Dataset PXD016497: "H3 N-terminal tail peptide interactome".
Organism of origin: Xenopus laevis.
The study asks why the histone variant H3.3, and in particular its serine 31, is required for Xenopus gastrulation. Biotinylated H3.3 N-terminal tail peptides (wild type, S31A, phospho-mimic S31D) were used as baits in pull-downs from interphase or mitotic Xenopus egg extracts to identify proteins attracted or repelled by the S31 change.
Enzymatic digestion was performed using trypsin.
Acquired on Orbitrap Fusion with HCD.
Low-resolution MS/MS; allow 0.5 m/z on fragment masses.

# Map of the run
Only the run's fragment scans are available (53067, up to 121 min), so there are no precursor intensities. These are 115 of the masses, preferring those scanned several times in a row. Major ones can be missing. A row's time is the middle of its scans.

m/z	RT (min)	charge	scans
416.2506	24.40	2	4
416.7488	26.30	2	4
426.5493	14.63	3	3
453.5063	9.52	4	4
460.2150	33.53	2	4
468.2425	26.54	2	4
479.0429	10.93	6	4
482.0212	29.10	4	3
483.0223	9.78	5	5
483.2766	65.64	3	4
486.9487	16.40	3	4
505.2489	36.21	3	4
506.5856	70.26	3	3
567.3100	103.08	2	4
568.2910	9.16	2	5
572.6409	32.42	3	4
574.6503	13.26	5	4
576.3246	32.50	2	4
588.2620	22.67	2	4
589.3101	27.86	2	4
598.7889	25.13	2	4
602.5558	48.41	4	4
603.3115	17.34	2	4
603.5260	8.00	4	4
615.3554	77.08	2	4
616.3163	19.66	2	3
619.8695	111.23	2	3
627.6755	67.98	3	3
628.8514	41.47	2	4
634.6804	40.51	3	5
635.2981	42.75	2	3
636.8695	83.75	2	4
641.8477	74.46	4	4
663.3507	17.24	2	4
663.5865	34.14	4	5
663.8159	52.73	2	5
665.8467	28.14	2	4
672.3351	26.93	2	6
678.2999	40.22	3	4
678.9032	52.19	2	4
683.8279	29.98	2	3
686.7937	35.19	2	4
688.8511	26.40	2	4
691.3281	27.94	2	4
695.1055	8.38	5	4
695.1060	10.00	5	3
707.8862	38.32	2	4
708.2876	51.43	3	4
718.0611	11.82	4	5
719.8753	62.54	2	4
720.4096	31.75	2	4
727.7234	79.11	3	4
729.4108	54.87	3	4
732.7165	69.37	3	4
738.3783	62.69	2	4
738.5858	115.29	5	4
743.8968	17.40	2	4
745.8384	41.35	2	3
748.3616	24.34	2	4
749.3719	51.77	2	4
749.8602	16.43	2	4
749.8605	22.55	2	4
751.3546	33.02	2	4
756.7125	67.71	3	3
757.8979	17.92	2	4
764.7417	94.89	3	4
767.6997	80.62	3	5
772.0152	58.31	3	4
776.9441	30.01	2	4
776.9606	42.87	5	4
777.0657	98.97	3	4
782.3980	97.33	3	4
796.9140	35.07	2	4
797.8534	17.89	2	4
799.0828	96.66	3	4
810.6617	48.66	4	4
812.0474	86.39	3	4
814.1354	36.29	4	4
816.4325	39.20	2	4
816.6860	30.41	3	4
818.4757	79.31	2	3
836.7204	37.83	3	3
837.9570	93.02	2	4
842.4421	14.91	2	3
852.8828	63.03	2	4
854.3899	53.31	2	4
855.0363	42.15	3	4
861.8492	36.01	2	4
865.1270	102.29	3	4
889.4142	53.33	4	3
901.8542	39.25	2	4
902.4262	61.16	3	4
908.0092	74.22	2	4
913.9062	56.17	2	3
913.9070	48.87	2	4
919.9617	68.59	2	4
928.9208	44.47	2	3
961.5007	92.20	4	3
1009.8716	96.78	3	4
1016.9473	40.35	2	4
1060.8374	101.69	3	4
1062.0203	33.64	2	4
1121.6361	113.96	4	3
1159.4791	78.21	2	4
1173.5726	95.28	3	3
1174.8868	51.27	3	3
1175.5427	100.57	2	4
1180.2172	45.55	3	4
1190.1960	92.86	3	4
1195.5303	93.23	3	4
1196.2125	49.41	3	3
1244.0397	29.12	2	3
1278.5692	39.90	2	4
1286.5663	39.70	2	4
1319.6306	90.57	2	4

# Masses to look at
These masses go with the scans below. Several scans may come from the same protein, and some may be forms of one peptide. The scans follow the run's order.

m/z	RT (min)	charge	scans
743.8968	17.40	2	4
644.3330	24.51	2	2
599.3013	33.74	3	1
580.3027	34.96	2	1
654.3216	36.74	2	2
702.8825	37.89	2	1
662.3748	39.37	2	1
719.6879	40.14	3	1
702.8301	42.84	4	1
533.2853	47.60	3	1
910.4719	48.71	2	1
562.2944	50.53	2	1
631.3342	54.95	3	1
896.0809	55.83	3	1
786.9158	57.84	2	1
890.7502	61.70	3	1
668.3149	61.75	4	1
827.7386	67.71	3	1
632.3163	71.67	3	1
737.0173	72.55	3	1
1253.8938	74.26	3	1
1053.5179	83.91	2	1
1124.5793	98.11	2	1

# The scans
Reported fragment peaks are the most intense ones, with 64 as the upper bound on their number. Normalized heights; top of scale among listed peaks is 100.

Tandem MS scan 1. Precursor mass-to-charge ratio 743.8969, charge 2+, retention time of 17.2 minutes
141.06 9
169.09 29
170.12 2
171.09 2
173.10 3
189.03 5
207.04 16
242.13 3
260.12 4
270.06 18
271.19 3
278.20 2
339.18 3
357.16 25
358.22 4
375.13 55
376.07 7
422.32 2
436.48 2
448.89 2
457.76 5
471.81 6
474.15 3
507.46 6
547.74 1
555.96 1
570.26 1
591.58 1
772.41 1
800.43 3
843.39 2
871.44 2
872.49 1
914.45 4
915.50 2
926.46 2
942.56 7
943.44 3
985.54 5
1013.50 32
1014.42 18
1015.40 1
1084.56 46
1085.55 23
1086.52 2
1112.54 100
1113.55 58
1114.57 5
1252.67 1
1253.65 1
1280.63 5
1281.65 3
Assignments: [(207.04, "y2"), (278.20, "y3"), (375.13, "y4"), (474.15, "y5"), (570.26, "b5"), (800.43, "b7"), (871.44, "b8"), (942.56, "b9"), (471.81, "b9 2+"), (1013.50, "b10"), (1112.54, "b11"), (1280.63, "b13"), (189.03, "y2-H2O"), (260.12, "y3-H2O"), (357.16, "y4-H2O"), (169.09, "b2-H2O"), (843.39, "a8"), (914.45, "a9"), (985.54, "a10"), (1084.56, "a11"), (358.22, "y4-H2O iso1"), (376.07, "y4 iso1"), (872.49, "b8 iso1"), (943.44, "b9 iso1"), (1014.42, "b10 iso1"), (1113.55, "b11 iso1"), (1281.65, "b13 iso1")]
Candidate: VSVQRTEAAAVPATS
Conf.: 0.99
From: Small ribosomal subunit protein uS5 (rps2.S, A0A1L8EQX4)

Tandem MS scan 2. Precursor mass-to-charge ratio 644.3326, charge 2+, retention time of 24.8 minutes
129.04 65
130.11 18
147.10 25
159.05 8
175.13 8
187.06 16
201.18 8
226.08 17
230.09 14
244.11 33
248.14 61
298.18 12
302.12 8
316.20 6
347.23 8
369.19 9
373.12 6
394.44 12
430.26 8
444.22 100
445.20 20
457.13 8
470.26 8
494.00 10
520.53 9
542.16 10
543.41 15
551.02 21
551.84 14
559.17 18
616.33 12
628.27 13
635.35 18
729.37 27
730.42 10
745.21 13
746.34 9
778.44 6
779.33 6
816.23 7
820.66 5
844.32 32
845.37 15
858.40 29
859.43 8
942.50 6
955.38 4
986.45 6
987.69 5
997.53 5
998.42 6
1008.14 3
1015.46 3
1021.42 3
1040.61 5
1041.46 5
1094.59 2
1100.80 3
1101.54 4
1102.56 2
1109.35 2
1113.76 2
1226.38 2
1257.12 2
Assignments: [(147.10, "y1"), (248.14, "y2"), (347.23, "y3"), (444.22, "y4"), (543.41, "y5"), (729.37, "y6"), (858.40, "y7"), (986.45, "y8"), (494.00, "y8 2+"), (1101.54, "y9"), (187.06, "b2"), (302.12, "b3"), (430.26, "b4"), (559.17, "b5"), (745.21, "b6"), (373.12, "b6 2+"), (844.32, "b7"), (1040.61, "b9"), (129.04, "y1-H2O"), (230.09, "y2-H2O"), (542.16, "b5-NH3"), (635.35, "parent-H2O 2+"), (445.20, "y4 iso1"), (730.42, "y6 iso1"), (845.37, "b7 iso1"), (859.43, "y7 iso1"), (1102.56, "y9 iso1")]
Candidate: ADDKEWVPVTK
Conf.: 0.99
From: Small ribosomal subunit protein uS5 (rps2.S, A0A1L8EQX4)

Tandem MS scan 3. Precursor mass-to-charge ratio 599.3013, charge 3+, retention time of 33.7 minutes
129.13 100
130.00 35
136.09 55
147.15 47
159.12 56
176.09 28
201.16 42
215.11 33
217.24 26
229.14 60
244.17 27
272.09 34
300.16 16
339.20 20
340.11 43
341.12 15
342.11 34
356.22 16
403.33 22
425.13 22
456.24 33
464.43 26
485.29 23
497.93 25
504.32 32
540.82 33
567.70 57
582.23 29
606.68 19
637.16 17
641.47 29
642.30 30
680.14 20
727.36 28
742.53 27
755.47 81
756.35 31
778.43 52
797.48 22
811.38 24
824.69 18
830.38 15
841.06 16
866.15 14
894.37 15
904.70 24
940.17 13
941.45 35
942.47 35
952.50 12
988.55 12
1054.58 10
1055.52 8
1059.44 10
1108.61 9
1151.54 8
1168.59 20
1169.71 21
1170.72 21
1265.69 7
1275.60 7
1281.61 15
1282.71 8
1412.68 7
Assignments: [(147.15, "y1"), (339.20, "y6 2+"), (778.43, "y7"), (941.45, "y8"), (1054.58, "y9"), (1168.59, "y10"), (1281.61, "y11"), (641.47, "y11 2+"), (1412.68, "y12"), (755.47, "y13 2+"), (504.32, "y13 3+"), (159.12, "b2"), (742.53, "b7"), (129.13, "y1-H2O"), (1151.54, "y10-NH3"), (356.22, "a4"), (136.09, "immonium Y"), (1055.52, "y9 iso1"), (1282.71, "y11 iso1")]
Candidate: TGQPMINLYTDKETGK
Conf.: 0.99
From: TATA-box binding protein associated factor 15 S homeolog isoform X1 (taf15.S, A0A1L8H831)

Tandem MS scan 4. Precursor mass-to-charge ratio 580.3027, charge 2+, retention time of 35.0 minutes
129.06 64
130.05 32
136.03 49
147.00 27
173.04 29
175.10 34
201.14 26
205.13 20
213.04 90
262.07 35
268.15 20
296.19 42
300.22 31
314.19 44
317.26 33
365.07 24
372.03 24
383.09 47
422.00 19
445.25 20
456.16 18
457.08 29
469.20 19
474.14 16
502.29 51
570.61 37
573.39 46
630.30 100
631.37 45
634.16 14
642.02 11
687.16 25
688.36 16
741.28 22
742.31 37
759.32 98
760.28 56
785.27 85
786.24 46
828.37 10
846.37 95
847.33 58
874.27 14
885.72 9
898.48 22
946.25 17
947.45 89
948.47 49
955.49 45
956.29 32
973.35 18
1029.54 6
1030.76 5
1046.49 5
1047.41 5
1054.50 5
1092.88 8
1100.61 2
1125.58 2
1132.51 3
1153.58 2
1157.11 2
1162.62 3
Assignments: [(147.00, "y1"), (317.26, "y3"), (445.25, "y5"), (502.29, "y6"), (573.39, "y7"), (630.30, "y8"), (759.32, "y9"), (846.37, "y10"), (947.45, "y11"), (474.14, "y11 2+"), (1046.49, "y12"), (213.04, "b2"), (314.19, "b3"), (129.06, "y1-H2O"), (741.28, "y9-H2O"), (828.37, "y10-H2O"), (1029.54, "y12-NH3"), (296.19, "b3-H2O"), (383.09, "b4-H2O"), (631.37, "y8 iso1"), (760.28, "y9 iso1"), (847.33, "y10 iso1"), (948.47, "y11 iso1")]
Candidate: (+42.01)-AVTSEGAGGAGLK
Conf.: 0.99
From: Prefoldin subunit 3 (XELAEV_18038786mg, A0A974H786)

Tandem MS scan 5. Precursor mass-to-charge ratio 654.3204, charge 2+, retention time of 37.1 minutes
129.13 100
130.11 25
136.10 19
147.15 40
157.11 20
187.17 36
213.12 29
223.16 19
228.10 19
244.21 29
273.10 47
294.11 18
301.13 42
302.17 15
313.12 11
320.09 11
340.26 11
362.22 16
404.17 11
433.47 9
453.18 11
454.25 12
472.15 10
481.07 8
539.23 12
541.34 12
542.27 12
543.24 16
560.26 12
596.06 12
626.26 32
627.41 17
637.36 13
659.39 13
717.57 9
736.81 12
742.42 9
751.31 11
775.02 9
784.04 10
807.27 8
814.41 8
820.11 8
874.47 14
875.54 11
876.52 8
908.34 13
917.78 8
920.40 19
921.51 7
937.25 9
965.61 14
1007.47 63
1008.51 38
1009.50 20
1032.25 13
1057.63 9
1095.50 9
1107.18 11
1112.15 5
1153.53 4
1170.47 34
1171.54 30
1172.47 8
Assignments: no assignments
Candidate: no reliable match

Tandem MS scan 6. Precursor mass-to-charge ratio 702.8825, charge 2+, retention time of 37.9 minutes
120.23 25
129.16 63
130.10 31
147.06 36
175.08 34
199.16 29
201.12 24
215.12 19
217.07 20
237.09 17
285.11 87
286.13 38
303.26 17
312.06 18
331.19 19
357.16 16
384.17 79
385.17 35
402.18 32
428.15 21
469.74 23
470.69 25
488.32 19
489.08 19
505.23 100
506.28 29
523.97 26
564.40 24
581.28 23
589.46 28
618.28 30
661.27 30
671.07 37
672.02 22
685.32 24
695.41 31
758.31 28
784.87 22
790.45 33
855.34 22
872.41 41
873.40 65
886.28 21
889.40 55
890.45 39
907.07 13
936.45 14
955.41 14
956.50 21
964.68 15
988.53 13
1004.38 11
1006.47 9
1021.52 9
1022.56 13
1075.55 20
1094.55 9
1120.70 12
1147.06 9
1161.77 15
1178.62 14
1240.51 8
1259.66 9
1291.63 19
Assignments: [(147.06, "y1"), (489.08, "y4"), (661.27, "y6"), (331.19, "y6 2+"), (790.45, "y7"), (889.40, "y8"), (988.53, "y9"), (1075.55, "y10"), (1291.63, "y12"), (201.12, "b2"), (129.16, "y1-H2O"), (312.06, "b3-H2O"), (1240.51, "b12-H2O"), (488.32, "a5"), (890.45, "y8 iso1")]
Candidate: ISESVVETAQTIK
Conf.: 0.99
From: Synapse-associated protein 1 (syap1.S, Q7ZYD8)

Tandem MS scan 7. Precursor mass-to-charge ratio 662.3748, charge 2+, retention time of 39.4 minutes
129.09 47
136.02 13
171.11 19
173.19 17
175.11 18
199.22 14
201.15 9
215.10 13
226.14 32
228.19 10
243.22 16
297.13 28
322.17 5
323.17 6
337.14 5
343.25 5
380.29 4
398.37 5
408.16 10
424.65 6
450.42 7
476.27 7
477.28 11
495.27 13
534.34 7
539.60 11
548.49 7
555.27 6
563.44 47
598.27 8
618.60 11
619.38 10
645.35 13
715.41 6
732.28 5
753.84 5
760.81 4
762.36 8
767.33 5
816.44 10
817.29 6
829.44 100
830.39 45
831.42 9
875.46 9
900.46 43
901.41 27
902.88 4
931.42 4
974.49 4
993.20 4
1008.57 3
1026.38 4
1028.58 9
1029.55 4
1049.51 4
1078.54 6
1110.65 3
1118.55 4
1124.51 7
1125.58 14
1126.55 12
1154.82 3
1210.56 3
Assignments: [(175.11, "y1"), (548.49, "y4"), (645.35, "y5"), (732.28, "y6"), (829.44, "y7"), (900.46, "y8"), (1028.58, "y9"), (1125.58, "y10"), (563.44, "y10 2+"), (199.22, "b2"), (495.27, "b5"), (715.41, "y6-NH3"), (477.28, "b5-H2O"), (171.11, "a2"), (136.02, "immonium Y"), (830.39, "y7 iso1"), (901.41, "y8 iso1"), (1029.55, "y9 iso1"), (1126.55, "y10 iso1")]
Candidate: PTPKAPSPPLYR
Conf.: 0.99
From: 60S ribosomal protein L18a (XELAEV_18021206mg, A0A974HR59)

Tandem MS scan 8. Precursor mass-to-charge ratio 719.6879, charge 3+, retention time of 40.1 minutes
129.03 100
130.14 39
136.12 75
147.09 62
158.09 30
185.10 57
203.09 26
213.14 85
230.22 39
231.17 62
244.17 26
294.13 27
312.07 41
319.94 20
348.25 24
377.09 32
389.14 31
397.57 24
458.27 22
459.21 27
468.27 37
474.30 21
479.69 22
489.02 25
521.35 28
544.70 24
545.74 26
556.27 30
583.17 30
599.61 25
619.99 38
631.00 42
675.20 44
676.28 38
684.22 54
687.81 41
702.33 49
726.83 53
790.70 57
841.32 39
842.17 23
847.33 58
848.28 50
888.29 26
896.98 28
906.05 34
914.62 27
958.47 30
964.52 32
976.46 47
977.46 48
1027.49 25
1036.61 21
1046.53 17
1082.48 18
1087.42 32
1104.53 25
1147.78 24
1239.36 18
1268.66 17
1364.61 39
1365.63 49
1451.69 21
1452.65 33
Assignments: [(147.09, "y1"), (468.27, "y4"), (583.17, "y5"), (684.22, "y6"), (847.33, "y7"), (976.46, "y8"), (489.02, "y8 2+"), (1104.53, "y9"), (1364.61, "y11"), (1451.69, "y12"), (726.83, "y12 2+"), (790.70, "y13 2+"), (841.32, "y14 2+"), (914.62, "y15 2+"), (231.17, "b2"), (397.57, "b7 2+"), (129.03, "y1-H2O"), (459.21, "b4-H2O"), (203.09, "a2"), (136.12, "immonium Y")]
Candidate: ETVFTKSPYQEYTDHLAK
Conf.: 0.99
From: Small ribosomal subunit protein uS5 (rps2.S, A0A1L8EQX4)

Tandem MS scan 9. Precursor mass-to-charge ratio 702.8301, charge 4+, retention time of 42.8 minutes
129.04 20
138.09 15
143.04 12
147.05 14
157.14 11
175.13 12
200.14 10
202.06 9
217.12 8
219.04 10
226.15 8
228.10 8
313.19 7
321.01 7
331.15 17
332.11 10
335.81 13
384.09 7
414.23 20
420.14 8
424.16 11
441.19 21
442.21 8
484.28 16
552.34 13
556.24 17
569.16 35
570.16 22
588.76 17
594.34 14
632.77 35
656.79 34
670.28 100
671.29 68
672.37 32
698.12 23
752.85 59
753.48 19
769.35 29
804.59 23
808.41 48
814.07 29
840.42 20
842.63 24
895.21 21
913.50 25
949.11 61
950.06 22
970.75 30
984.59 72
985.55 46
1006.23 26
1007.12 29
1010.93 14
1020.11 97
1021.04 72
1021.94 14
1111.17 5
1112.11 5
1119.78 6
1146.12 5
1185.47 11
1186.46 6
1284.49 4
Assignments: [(175.13, "y1"), (441.19, "y3"), (569.16, "y4"), (670.28, "y5"), (335.81, "y5 2+"), (769.35, "y6"), (840.42, "y7"), (913.50, "b15 2+"), (949.11, "b16 2+"), (984.59, "b17 2+"), (656.79, "b17 3+"), (1020.11, "b18 2+"), (1119.78, "b20 2+"), (157.14, "y1-H2O"), (321.01, "y2-NH3"), (424.16, "y3-NH3"), (228.10, "b3-H2O"), (1010.93, "b18-H2O 2+"), (1111.17, "b20-H2O 2+"), (442.21, "y3 iso1")]
Candidate: SGTHNMYREYRDLTTAAAVTQCYR isolated at M+1
Conf.: 0.90
From: 60S ribosomal protein L18a (XELAEV_18021206mg, A0A974HR59)

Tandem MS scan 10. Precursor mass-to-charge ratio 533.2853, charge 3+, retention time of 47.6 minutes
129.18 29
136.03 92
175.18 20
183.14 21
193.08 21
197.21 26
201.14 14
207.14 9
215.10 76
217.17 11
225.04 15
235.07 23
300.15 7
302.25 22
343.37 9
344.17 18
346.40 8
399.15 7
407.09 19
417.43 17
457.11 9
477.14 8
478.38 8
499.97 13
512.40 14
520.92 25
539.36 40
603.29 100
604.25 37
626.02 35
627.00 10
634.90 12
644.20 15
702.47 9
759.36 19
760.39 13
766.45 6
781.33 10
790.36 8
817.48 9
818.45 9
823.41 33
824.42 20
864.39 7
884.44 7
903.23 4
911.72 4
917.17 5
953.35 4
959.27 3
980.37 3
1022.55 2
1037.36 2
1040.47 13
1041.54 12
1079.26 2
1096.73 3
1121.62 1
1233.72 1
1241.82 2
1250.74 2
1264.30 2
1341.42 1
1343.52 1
Assignments: [(175.18, "y1"), (1040.47, "y8"), (520.92, "y8 2+"), (499.97, "y12 3+"), (215.10, "b2"), (417.43, "b7 2+"), (603.29, "b10 2+"), (300.15, "a3"), (197.21, "y3 2+ or b2-H2O"), (136.03, "immonium Y")]
Candidate: VDLTKYLENQAFR isolated at M+1
Conf.: 0.55
Competing matches: M(+15.99)SLPISATHLEINR (confidence 0.20); none of these (confidence 0.25)
From: Kinesin-like protein KIF2C (kif2c, Q91636), if the peptide is right

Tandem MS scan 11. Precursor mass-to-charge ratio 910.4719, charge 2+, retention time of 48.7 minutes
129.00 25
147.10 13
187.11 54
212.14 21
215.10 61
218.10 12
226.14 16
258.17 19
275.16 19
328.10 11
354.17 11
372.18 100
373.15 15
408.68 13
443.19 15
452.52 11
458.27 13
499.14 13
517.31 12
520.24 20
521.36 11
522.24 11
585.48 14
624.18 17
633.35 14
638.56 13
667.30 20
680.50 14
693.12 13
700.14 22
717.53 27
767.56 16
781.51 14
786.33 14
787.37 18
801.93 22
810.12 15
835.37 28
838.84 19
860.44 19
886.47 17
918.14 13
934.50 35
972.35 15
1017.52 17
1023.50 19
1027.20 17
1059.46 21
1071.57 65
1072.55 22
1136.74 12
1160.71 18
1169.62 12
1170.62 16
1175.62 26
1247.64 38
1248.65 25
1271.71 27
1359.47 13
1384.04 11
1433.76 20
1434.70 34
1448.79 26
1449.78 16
Assignments: [(147.10, "y1"), (218.10, "y2"), (275.16, "y3"), (372.18, "y4"), (443.19, "y5"), (787.37, "y9"), (934.50, "y10"), (1071.57, "y11"), (1170.62, "y12"), (1271.71, "y13"), (1434.70, "y14"), (258.17, "b3"), (886.47, "b8"), (517.31, "b9 2+"), (1448.79, "b14"), (801.93, "b16 2+"), (354.17, "y4-H2O"), (633.35, "b6-NH3"), (1247.64, "b12-NH3"), (373.15, "y4 iso1"), (1248.65, "b12-NH3 iso1"), (1449.78, "b14 iso1")]
Candidate: SGLQYTVHFGSSLAPGAK
Conf.: 0.99
From: Dolichyl-diphosphooligosaccharide--protein glycosyltransferase subunit 1 (rpn1.S, Q7ZX69)

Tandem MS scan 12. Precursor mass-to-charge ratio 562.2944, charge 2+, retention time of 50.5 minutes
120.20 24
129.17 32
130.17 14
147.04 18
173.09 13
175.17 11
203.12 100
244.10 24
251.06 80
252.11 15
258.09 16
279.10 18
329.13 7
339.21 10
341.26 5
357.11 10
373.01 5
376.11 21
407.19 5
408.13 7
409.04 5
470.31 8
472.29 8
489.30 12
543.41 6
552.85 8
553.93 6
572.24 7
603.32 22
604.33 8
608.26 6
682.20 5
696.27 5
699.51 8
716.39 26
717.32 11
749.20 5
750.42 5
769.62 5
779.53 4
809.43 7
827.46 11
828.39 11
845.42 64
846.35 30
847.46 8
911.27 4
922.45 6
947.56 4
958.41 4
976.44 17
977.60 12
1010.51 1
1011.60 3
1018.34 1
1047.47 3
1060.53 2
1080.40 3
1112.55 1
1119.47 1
Assignments: [(147.04, "y1"), (376.11, "y3"), (489.30, "y4"), (603.32, "y5"), (716.39, "y6"), (845.42, "y7"), (976.44, "y8"), (279.10, "b2"), (408.13, "b3"), (258.09, "y2-NH3"), (472.29, "y4-NH3"), (827.46, "y7-H2O"), (958.41, "y8-H2O"), (251.06, "a2"), (129.17, "y1-H2O or y2-H2O 2+"), (604.33, "y5 iso1"), (717.32, "y6 iso1"), (846.35, "y7 iso1"), (977.60, "y8 iso1")]
Candidate: FMELNLTQK
Conf.: 0.99
From: Prefoldin subunit 3 (XELAEV_18038786mg, A0A974H786)

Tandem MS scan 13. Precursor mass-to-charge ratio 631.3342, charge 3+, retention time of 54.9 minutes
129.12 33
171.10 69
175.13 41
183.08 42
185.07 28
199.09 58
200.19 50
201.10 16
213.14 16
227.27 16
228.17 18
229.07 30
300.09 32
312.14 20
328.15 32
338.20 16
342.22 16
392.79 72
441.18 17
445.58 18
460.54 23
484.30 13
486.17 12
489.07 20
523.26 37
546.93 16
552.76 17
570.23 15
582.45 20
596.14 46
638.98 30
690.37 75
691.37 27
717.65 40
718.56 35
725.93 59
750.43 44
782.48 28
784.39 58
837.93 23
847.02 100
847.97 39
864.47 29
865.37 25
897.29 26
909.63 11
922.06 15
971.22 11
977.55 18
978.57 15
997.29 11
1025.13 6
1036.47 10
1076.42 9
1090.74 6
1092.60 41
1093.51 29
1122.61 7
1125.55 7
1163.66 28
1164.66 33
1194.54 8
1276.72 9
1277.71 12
Assignments: [(175.13, "y1"), (338.20, "y2"), (523.26, "y4"), (750.43, "y6"), (864.47, "y7"), (977.55, "y8"), (1092.60, "y9"), (546.93, "y9 2+"), (1163.66, "y10"), (582.45, "y10 2+"), (1276.72, "y11"), (638.98, "y11 2+"), (717.65, "y13 2+"), (782.48, "y14 2+"), (228.17, "b2"), (312.14, "b3-NH3"), (441.18, "b4-NH3"), (1125.55, "b11-NH3"), (1093.51, "y9 iso1")]
Candidate: QVTESALADLNNIGKYR
Conf.: 0.99
From: Cytosol aminopeptidase (lap3.L, Q6NU90)

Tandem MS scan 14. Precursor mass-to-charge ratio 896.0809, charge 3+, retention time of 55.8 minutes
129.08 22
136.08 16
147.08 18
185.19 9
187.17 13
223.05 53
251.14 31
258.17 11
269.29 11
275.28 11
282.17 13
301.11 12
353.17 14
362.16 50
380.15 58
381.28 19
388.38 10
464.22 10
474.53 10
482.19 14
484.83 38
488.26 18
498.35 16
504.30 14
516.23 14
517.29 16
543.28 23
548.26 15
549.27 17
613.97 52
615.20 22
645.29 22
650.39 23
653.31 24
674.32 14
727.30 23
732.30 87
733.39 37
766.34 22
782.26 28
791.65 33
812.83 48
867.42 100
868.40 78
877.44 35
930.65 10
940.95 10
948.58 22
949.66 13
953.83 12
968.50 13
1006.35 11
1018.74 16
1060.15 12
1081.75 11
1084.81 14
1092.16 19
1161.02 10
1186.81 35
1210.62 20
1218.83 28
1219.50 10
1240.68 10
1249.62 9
Assignments: [(147.08, "y1"), (275.28, "y2"), (388.38, "y3"), (650.39, "y5"), (877.44, "y7"), (948.58, "y8"), (1210.62, "y10"), (1018.74, "y17 2+"), (1092.16, "y18 2+"), (1218.83, "y21 2+"), (812.83, "y21 3+"), (867.42, "y22 3+"), (251.14, "b2"), (504.30, "b5"), (674.32, "b12 2+"), (258.17, "y2-NH3"), (223.05, "a2"), (136.08, "immonium Y"), (949.66, "y8 iso1")]
Candidate: SYPGVM(+15.99)HSTNQEEMMAVKDFLQK
Conf.: 0.90
Competing matches: SYPGVMHSTNQEEMM(+15.99)AVKDFLQK (confidence 0.05)
From: palmitoyl-protein hydrolase (lypla2.S, Q7ZXQ6)

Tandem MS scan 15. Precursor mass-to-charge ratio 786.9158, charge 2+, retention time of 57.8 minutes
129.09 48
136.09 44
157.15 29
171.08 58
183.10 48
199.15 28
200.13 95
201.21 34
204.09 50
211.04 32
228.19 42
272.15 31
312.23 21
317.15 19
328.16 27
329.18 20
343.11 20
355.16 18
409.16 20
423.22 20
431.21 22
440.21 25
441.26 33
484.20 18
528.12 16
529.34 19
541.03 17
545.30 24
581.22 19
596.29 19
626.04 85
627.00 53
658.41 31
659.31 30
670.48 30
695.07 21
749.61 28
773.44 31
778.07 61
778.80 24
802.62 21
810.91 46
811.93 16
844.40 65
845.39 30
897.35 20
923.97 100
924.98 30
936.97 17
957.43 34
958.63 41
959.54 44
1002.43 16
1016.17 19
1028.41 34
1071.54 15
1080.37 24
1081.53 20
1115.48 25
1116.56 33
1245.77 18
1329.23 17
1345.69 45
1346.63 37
Relative to scan 13, the neutral mass is about 319.16 Da lighter. Shared peaks include scan 13's b2. Shifted by that mass: scan 13's y4 to 204.09 (y2 here), y6 to 431.21 (y4 here), y8 to 658.41 (y6 here), y9 to 773.44 (y7 here), y10 to 844.40 (y8 here).
Assignments: [(204.09, "y2"), (317.15, "y3"), (431.21, "y4"), (658.41, "y6"), (773.44, "y7"), (844.40, "y8"), (957.43, "y9"), (1115.48, "y11"), (1345.69, "y13"), (228.19, "b2"), (129.09, "y1-H2O"), (211.04, "b2-NH3"), (312.23, "b3-NH3"), (440.21, "b4-H2O"), (528.12, "b5-NH3"), (897.35, "b9-H2O"), (200.13, "a2"), (545.30, "y5 or b5"), (1028.41, "y10 or b10"), (778.07, "parent-H2O 2+"), (845.39, "y8 iso1"), (1346.63, "y13 iso1")]
Candidate: QVTESALADLNNIGK
Conf.: 0.98
From: Cytosol aminopeptidase (lap3.L, Q6NU90)

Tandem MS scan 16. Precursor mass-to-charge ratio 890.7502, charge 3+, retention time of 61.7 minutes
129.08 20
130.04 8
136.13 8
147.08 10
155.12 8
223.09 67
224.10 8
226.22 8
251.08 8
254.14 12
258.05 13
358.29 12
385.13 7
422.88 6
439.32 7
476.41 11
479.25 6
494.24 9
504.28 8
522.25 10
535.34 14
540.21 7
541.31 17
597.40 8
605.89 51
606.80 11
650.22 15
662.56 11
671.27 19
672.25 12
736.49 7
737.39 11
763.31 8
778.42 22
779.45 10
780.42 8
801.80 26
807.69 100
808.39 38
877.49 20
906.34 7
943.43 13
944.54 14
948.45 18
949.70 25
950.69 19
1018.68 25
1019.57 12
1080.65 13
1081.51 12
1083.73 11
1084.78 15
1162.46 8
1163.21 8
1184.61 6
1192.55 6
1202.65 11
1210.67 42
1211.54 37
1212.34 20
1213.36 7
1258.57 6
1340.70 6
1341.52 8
Compared with scan 14, this peptide measures about 15.99 Da lighter. Shared peaks include scan 14's b2, b5, y1, y5, y7, y8 and y17 2+. Moved by the same mass, divided by the ion's charge: that scan's y21 3+ to 807.69.
Assignments: [(147.08, "y1"), (535.34, "y4"), (650.22, "y5"), (778.42, "y6"), (877.49, "y7"), (439.32, "y7 2+"), (948.45, "y8"), (540.21, "y9 2+"), (605.89, "y10 2+"), (906.34, "y15 2+"), (1018.68, "y17 2+"), (1162.46, "y20 2+"), (807.69, "y21 3+"), (251.08, "b2"), (504.28, "b5"), (1202.65, "b11"), (129.08, "y1-H2O"), (258.05, "y2-NH3"), (1192.55, "y10-H2O"), (1184.61, "b11-H2O"), (223.09, "a2"), (1210.67, "y10 or y21 2+"), (136.13, "immonium Y"), (779.45, "y6 iso1")]
Candidate: SYPGVMHSTNQEEMMAVKDFLQK
Conf.: 0.99
From: palmitoyl-protein hydrolase (lypla2.S, Q7ZXQ6)

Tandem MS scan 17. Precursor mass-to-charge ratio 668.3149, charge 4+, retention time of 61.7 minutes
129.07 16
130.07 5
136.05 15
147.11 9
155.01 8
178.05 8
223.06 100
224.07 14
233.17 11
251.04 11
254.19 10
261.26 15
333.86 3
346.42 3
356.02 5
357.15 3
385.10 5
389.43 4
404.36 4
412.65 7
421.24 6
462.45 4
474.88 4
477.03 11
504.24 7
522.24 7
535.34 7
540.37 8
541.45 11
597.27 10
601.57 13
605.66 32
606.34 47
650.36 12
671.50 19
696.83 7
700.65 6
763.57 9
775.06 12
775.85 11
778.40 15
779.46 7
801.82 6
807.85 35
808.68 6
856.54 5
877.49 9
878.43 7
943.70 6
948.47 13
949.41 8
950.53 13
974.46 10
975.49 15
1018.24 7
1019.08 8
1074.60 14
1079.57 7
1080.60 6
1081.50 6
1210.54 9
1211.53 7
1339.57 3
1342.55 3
Same neutral mass as scan 16, in a different charge state and at about the same time. Recurring here: that scan's y4, y5, y6, y7, y8, y9 2+, y10 2+ and y21 3+.
Assignments: [(147.11, "y1"), (535.34, "y4"), (650.36, "y5"), (778.40, "y6"), (877.49, "y7"), (948.47, "y8"), (474.88, "y8 2+"), (1079.57, "y9"), (540.37, "y9 2+"), (605.66, "y10 2+"), (1339.57, "y11"), (775.06, "y20 3+"), (807.85, "y21 3+"), (251.04, "b2"), (504.24, "b5"), (601.57, "b11 2+"), (129.07, "y1-H2O"), (223.06, "a2"), (1210.54, "y10 or y21 2+"), (136.05, "immonium Y"), (779.46, "y6 iso1"), (949.41, "y8 iso1")]
Candidate: SYPGVMHSTNQEEMMAVKDFLQK
Conf.: 0.99
From: palmitoyl-protein hydrolase (lypla2.S, Q7ZXQ6)

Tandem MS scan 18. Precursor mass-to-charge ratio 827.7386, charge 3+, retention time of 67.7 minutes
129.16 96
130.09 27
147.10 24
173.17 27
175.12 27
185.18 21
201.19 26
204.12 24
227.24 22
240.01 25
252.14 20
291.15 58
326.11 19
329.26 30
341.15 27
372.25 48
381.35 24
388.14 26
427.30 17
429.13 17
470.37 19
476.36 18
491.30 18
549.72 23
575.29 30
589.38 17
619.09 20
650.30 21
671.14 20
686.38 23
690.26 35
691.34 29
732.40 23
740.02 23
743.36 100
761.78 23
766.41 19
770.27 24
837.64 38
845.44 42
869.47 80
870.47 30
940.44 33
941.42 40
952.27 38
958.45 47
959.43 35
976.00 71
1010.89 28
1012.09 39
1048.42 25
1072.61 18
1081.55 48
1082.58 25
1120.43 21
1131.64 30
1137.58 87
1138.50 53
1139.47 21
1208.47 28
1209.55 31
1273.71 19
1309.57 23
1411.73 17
Assignments: [(147.10, "y1"), (204.12, "y2"), (291.15, "y3"), (575.29, "y6"), (690.26, "y7"), (837.64, "y8"), (476.36, "y9 2+"), (1137.58, "y11"), (1208.47, "y12"), (1309.57, "y13"), (1048.42, "y20 2+"), (732.40, "b6"), (845.44, "b7"), (958.45, "b8"), (1273.71, "b11"), (1010.89, "b18 2+"), (129.16, "y1-H2O"), (240.01, "b2-H2O"), (940.44, "b8-H2O"), (941.42, "b8-NH3"), (959.43, "b8 iso1"), (1138.50, "y11 iso1")]
Candidate: EKEEESLILTTAGENFDNAVSGK
Conf.: 0.99
From: Cytosol aminopeptidase (lap3.L, Q6NU90)

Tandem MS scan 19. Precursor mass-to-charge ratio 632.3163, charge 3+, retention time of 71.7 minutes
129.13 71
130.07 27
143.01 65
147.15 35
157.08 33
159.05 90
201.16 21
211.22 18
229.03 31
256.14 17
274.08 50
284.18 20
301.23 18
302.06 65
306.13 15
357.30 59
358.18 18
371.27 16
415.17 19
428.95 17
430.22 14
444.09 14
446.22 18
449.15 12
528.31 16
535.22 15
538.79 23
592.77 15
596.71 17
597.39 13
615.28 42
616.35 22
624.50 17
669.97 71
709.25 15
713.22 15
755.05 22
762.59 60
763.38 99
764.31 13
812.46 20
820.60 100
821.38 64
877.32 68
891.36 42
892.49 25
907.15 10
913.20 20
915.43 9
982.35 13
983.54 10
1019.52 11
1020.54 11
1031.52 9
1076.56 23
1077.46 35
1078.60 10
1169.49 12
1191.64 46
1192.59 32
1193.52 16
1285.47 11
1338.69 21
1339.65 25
Assignments: [(147.15, "y1"), (357.30, "y3"), (528.31, "y5"), (615.28, "y6"), (762.59, "y7"), (891.36, "y8"), (446.22, "y8 2+"), (1019.52, "y9"), (1076.56, "y10"), (538.79, "y10 2+"), (1191.64, "y11"), (596.71, "y11 2+"), (1338.69, "y12"), (669.97, "y12 2+"), (820.60, "y14 2+"), (877.32, "y15 2+"), (143.01, "b2"), (256.14, "b3"), (371.27, "b4"), (713.22, "b13 2+"), (129.13, "y1-H2O"), (597.39, "y6-H2O"), (159.05, "immonium W"), (358.18, "y3 iso1"), (616.35, "y6 iso1"), (892.49, "y8 iso1"), (1192.59, "y11 iso1")]
Candidate: AAIDWFDGKEFSGNPIK
Conf.: 0.99
From: a variant or close relative of TATA-box binding protein associated factor 15 S homeolog isoform X1 (taf15.S, A0A1L8H831)

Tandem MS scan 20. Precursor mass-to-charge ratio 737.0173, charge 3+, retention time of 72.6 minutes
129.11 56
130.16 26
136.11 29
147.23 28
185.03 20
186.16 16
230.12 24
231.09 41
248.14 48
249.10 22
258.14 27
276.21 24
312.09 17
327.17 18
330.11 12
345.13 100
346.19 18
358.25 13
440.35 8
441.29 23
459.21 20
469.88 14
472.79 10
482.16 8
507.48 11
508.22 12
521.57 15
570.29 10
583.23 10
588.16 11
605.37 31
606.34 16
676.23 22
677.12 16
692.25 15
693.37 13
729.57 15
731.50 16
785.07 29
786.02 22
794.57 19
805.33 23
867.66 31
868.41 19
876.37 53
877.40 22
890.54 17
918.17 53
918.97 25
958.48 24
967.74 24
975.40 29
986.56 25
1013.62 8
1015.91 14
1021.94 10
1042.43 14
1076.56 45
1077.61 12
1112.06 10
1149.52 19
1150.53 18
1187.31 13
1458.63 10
Assignments: [(147.23, "y1"), (345.13, "y3"), (508.22, "y4"), (605.37, "y5"), (986.56, "y8"), (1149.52, "y9"), (729.57, "y12 2+"), (867.66, "y14 2+"), (918.17, "y15 2+"), (967.74, "y16 2+"), (276.21, "b2"), (129.11, "y1-H2O"), (785.07, "y13-H2O 2+"), (958.48, "y16-H2O 2+"), (258.14, "b2-H2O"), (358.25, "b3-NH3"), (459.21, "b4-NH3"), (248.14, "y2 or a2"), (136.11, "immonium Y")]
Candidate: QFVTFEGNHYFFSPYPTK
Conf.: 0.99
From: Dolichyl-diphosphooligosaccharide--protein glycosyltransferase subunit 1 (rpn1.S, Q7ZX69)

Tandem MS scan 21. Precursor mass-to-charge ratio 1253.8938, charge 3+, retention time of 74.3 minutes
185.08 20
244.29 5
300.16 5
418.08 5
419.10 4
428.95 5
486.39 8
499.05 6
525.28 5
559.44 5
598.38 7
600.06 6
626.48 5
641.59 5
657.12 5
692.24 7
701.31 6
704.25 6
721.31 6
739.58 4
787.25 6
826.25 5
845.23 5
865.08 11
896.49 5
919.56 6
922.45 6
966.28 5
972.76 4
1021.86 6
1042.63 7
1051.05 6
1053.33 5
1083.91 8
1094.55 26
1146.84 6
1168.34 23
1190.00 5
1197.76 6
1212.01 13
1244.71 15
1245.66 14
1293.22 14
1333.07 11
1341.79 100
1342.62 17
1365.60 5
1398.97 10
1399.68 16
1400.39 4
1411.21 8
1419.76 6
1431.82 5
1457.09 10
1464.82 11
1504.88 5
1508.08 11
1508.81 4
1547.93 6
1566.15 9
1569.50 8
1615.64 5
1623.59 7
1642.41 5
Assignments: [(486.39, "y8 2+"), (600.06, "y10 2+"), (865.08, "y15 2+"), (922.45, "y16 2+"), (1168.34, "y20 2+"), (1212.01, "y21 2+"), (1293.22, "y22 2+"), (1341.79, "y23 2+"), (1398.97, "y24 2+"), (1464.82, "y25 2+"), (1508.08, "y26 2+"), (1566.15, "y27 2+"), (185.08, "b2"), (300.16, "b3"), (1094.55, "y19 2+ or b20-H2O 2+"), (1333.07, "y23-H2O 2+ or y23-NH3 2+")]
Candidate: IADSQDDSMDPYSFSEQDSSLNENLSQSLRPQR
Conf.: 0.99
From: Maternal DNA replication licensing factor mcm3 (mmcm3, P49739)

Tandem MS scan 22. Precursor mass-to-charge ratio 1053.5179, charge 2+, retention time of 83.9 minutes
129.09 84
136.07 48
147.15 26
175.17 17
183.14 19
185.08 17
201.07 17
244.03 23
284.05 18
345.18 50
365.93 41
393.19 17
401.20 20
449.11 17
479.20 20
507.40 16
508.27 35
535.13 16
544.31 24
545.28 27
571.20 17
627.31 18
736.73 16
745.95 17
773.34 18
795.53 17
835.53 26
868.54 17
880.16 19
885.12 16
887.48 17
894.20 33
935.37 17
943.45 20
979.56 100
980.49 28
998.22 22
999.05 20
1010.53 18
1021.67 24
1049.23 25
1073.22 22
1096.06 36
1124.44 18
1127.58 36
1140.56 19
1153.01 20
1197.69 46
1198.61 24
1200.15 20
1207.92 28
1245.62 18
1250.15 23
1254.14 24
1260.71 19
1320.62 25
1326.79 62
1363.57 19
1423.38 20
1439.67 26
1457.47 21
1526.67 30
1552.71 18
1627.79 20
Assignments: [(147.15, "y1"), (345.18, "y3"), (508.27, "y4"), (795.53, "y7"), (979.56, "y9"), (1197.69, "y11"), (1326.79, "y12"), (1439.67, "y13"), (1526.67, "y14"), (1627.79, "y15"), (479.20, "b4"), (1127.58, "b10"), (129.09, "y1-H2O"), (1198.61, "y11 iso1")]
Candidate: YSDLTSLEAFPSSSIYPTK
Conf.: 0.99
From: Maternal DNA replication licensing factor mcm3 (mmcm3, P49739)

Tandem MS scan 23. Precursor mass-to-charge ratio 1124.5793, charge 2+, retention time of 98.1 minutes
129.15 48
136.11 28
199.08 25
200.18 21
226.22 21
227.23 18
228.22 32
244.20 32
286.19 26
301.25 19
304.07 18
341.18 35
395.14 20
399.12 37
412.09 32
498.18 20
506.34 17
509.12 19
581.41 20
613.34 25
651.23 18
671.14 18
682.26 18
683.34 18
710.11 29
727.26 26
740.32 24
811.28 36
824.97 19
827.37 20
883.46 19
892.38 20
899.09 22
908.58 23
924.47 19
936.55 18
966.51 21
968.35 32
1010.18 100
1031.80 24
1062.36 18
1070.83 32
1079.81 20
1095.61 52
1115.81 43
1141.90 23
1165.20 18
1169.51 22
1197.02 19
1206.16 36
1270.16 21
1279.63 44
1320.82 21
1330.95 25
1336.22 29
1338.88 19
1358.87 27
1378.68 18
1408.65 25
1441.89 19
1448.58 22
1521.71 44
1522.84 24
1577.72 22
Assignments: [(581.41, "y5"), (966.51, "y8"), (1095.61, "y9"), (1279.63, "y11"), (1408.65, "y12"), (1521.71, "y13"), (811.28, "y14 2+"), (1010.18, "y18 2+"), (727.26, "b7"), (899.09, "b16 2+"), (129.15, "y1-H2O"), (498.18, "b5-NH3"), (1115.81, "parent-H2O 2+"), (1522.84, "y13 iso1")]
Candidate: KTPMGIVLEALEQQEESFAK
Conf.: 0.99
From: PRA1 family protein (arl6ip5.L, A0A8J0UYX4)

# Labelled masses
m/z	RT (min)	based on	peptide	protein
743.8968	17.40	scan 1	VSVQRTEAAAVPATS	rps2.S
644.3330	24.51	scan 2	ADDKEWVPVTK	rps2.S
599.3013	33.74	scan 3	TGQPMINLYTDKETGK	taf15.S
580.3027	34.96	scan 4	(+42.01)-AVTSEGAGGAGLK	Prefoldin subunit 3 (A0A974H786)
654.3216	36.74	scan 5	not assigned	-
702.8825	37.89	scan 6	ISESVVETAQTIK	syap1.S
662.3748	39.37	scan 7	PTPKAPSPPLYR	60S ribosomal protein L18a (A0A974HR59)
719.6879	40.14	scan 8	ETVFTKSPYQEYTDHLAK	rps2.S
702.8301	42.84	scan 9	SGTHNMYREYRDLTTAAAVTQCYR isolated at M+1	60S ribosomal protein L18a (A0A974HR59)
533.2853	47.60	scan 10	VDLTKYLENQAFR isolated at M+1 (uncertain)	kif2c, if the peptide is right
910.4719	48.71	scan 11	SGLQYTVHFGSSLAPGAK	rpn1.S
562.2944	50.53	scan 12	FMELNLTQK	Prefoldin subunit 3 (A0A974H786)
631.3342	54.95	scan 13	QVTESALADLNNIGKYR	lap3.L
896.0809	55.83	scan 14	SYPGVM(+15.99)HSTNQEEMMAVKDFLQK (site uncertain)	lypla2.S
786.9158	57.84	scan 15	QVTESALADLNNIGK	lap3.L
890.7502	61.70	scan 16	SYPGVMHSTNQEEMMAVKDFLQK	lypla2.S
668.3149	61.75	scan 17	SYPGVMHSTNQEEMMAVKDFLQK	lypla2.S
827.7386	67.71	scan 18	EKEEESLILTTAGENFDNAVSGK	lap3.L
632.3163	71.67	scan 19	AAIDWFDGKEFSGNPIK	a variant or close relative of taf15.S
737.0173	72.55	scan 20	QFVTFEGNHYFFSPYPTK	rpn1.S
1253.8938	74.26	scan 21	IADSQDDSMDPYSFSEQDSSLNENLSQSLRPQR	mmcm3
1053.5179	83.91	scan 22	YSDLTSLEAFPSSSIYPTK	mmcm3
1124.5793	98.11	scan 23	KTPMGIVLEALEQQEESFAK	arl6ip5.L

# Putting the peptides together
- Scans 1, 2 and 8: 3 peptides of Small ribosomal subunit protein uS5 (rps2.S, A0A1L8EQX4). These scans cover residues 42-52, 245-262 and 267-281 of its 281 residues.
- Scans 3 and 19: 2 peptides of TATA-box binding protein associated factor 15 S homeolog isoform X1 (taf15.S, A0A1L8H831) or of its close relatives.
- Scans 4 and 12: 2 peptides of Prefoldin subunit 3 (XELAEV_18038786mg, A0A974H786). These scans cover residues 2-14 and 57-65 of its 192 residues.
- Scans 7 and 9: 2 peptides of 60S ribosomal protein L18a (XELAEV_18021206mg, A0A974HR59). These scans cover residues 39-50 and 109-132 of its 197 residues.
- Scans 11 and 20: 2 peptides of Dolichyl-diphosphooligosaccharide--protein glycosyltransferase subunit 1 (rpn1.S, Q7ZX69). These scans cover residues 97-114 and 140-157 of its 595 residues.
- Scans 13, 15 and 18: 3 peptides of Cytosol aminopeptidase (lap3.L, Q6NU90). These scans cover residues 18-40 and 415-431 of its 495 residues.
- Scans 21 and 22: 2 peptides of Maternal DNA replication licensing factor mcm3 (mmcm3, P49739). These scans cover residues 159-177 and 694-726 of its 807 residues.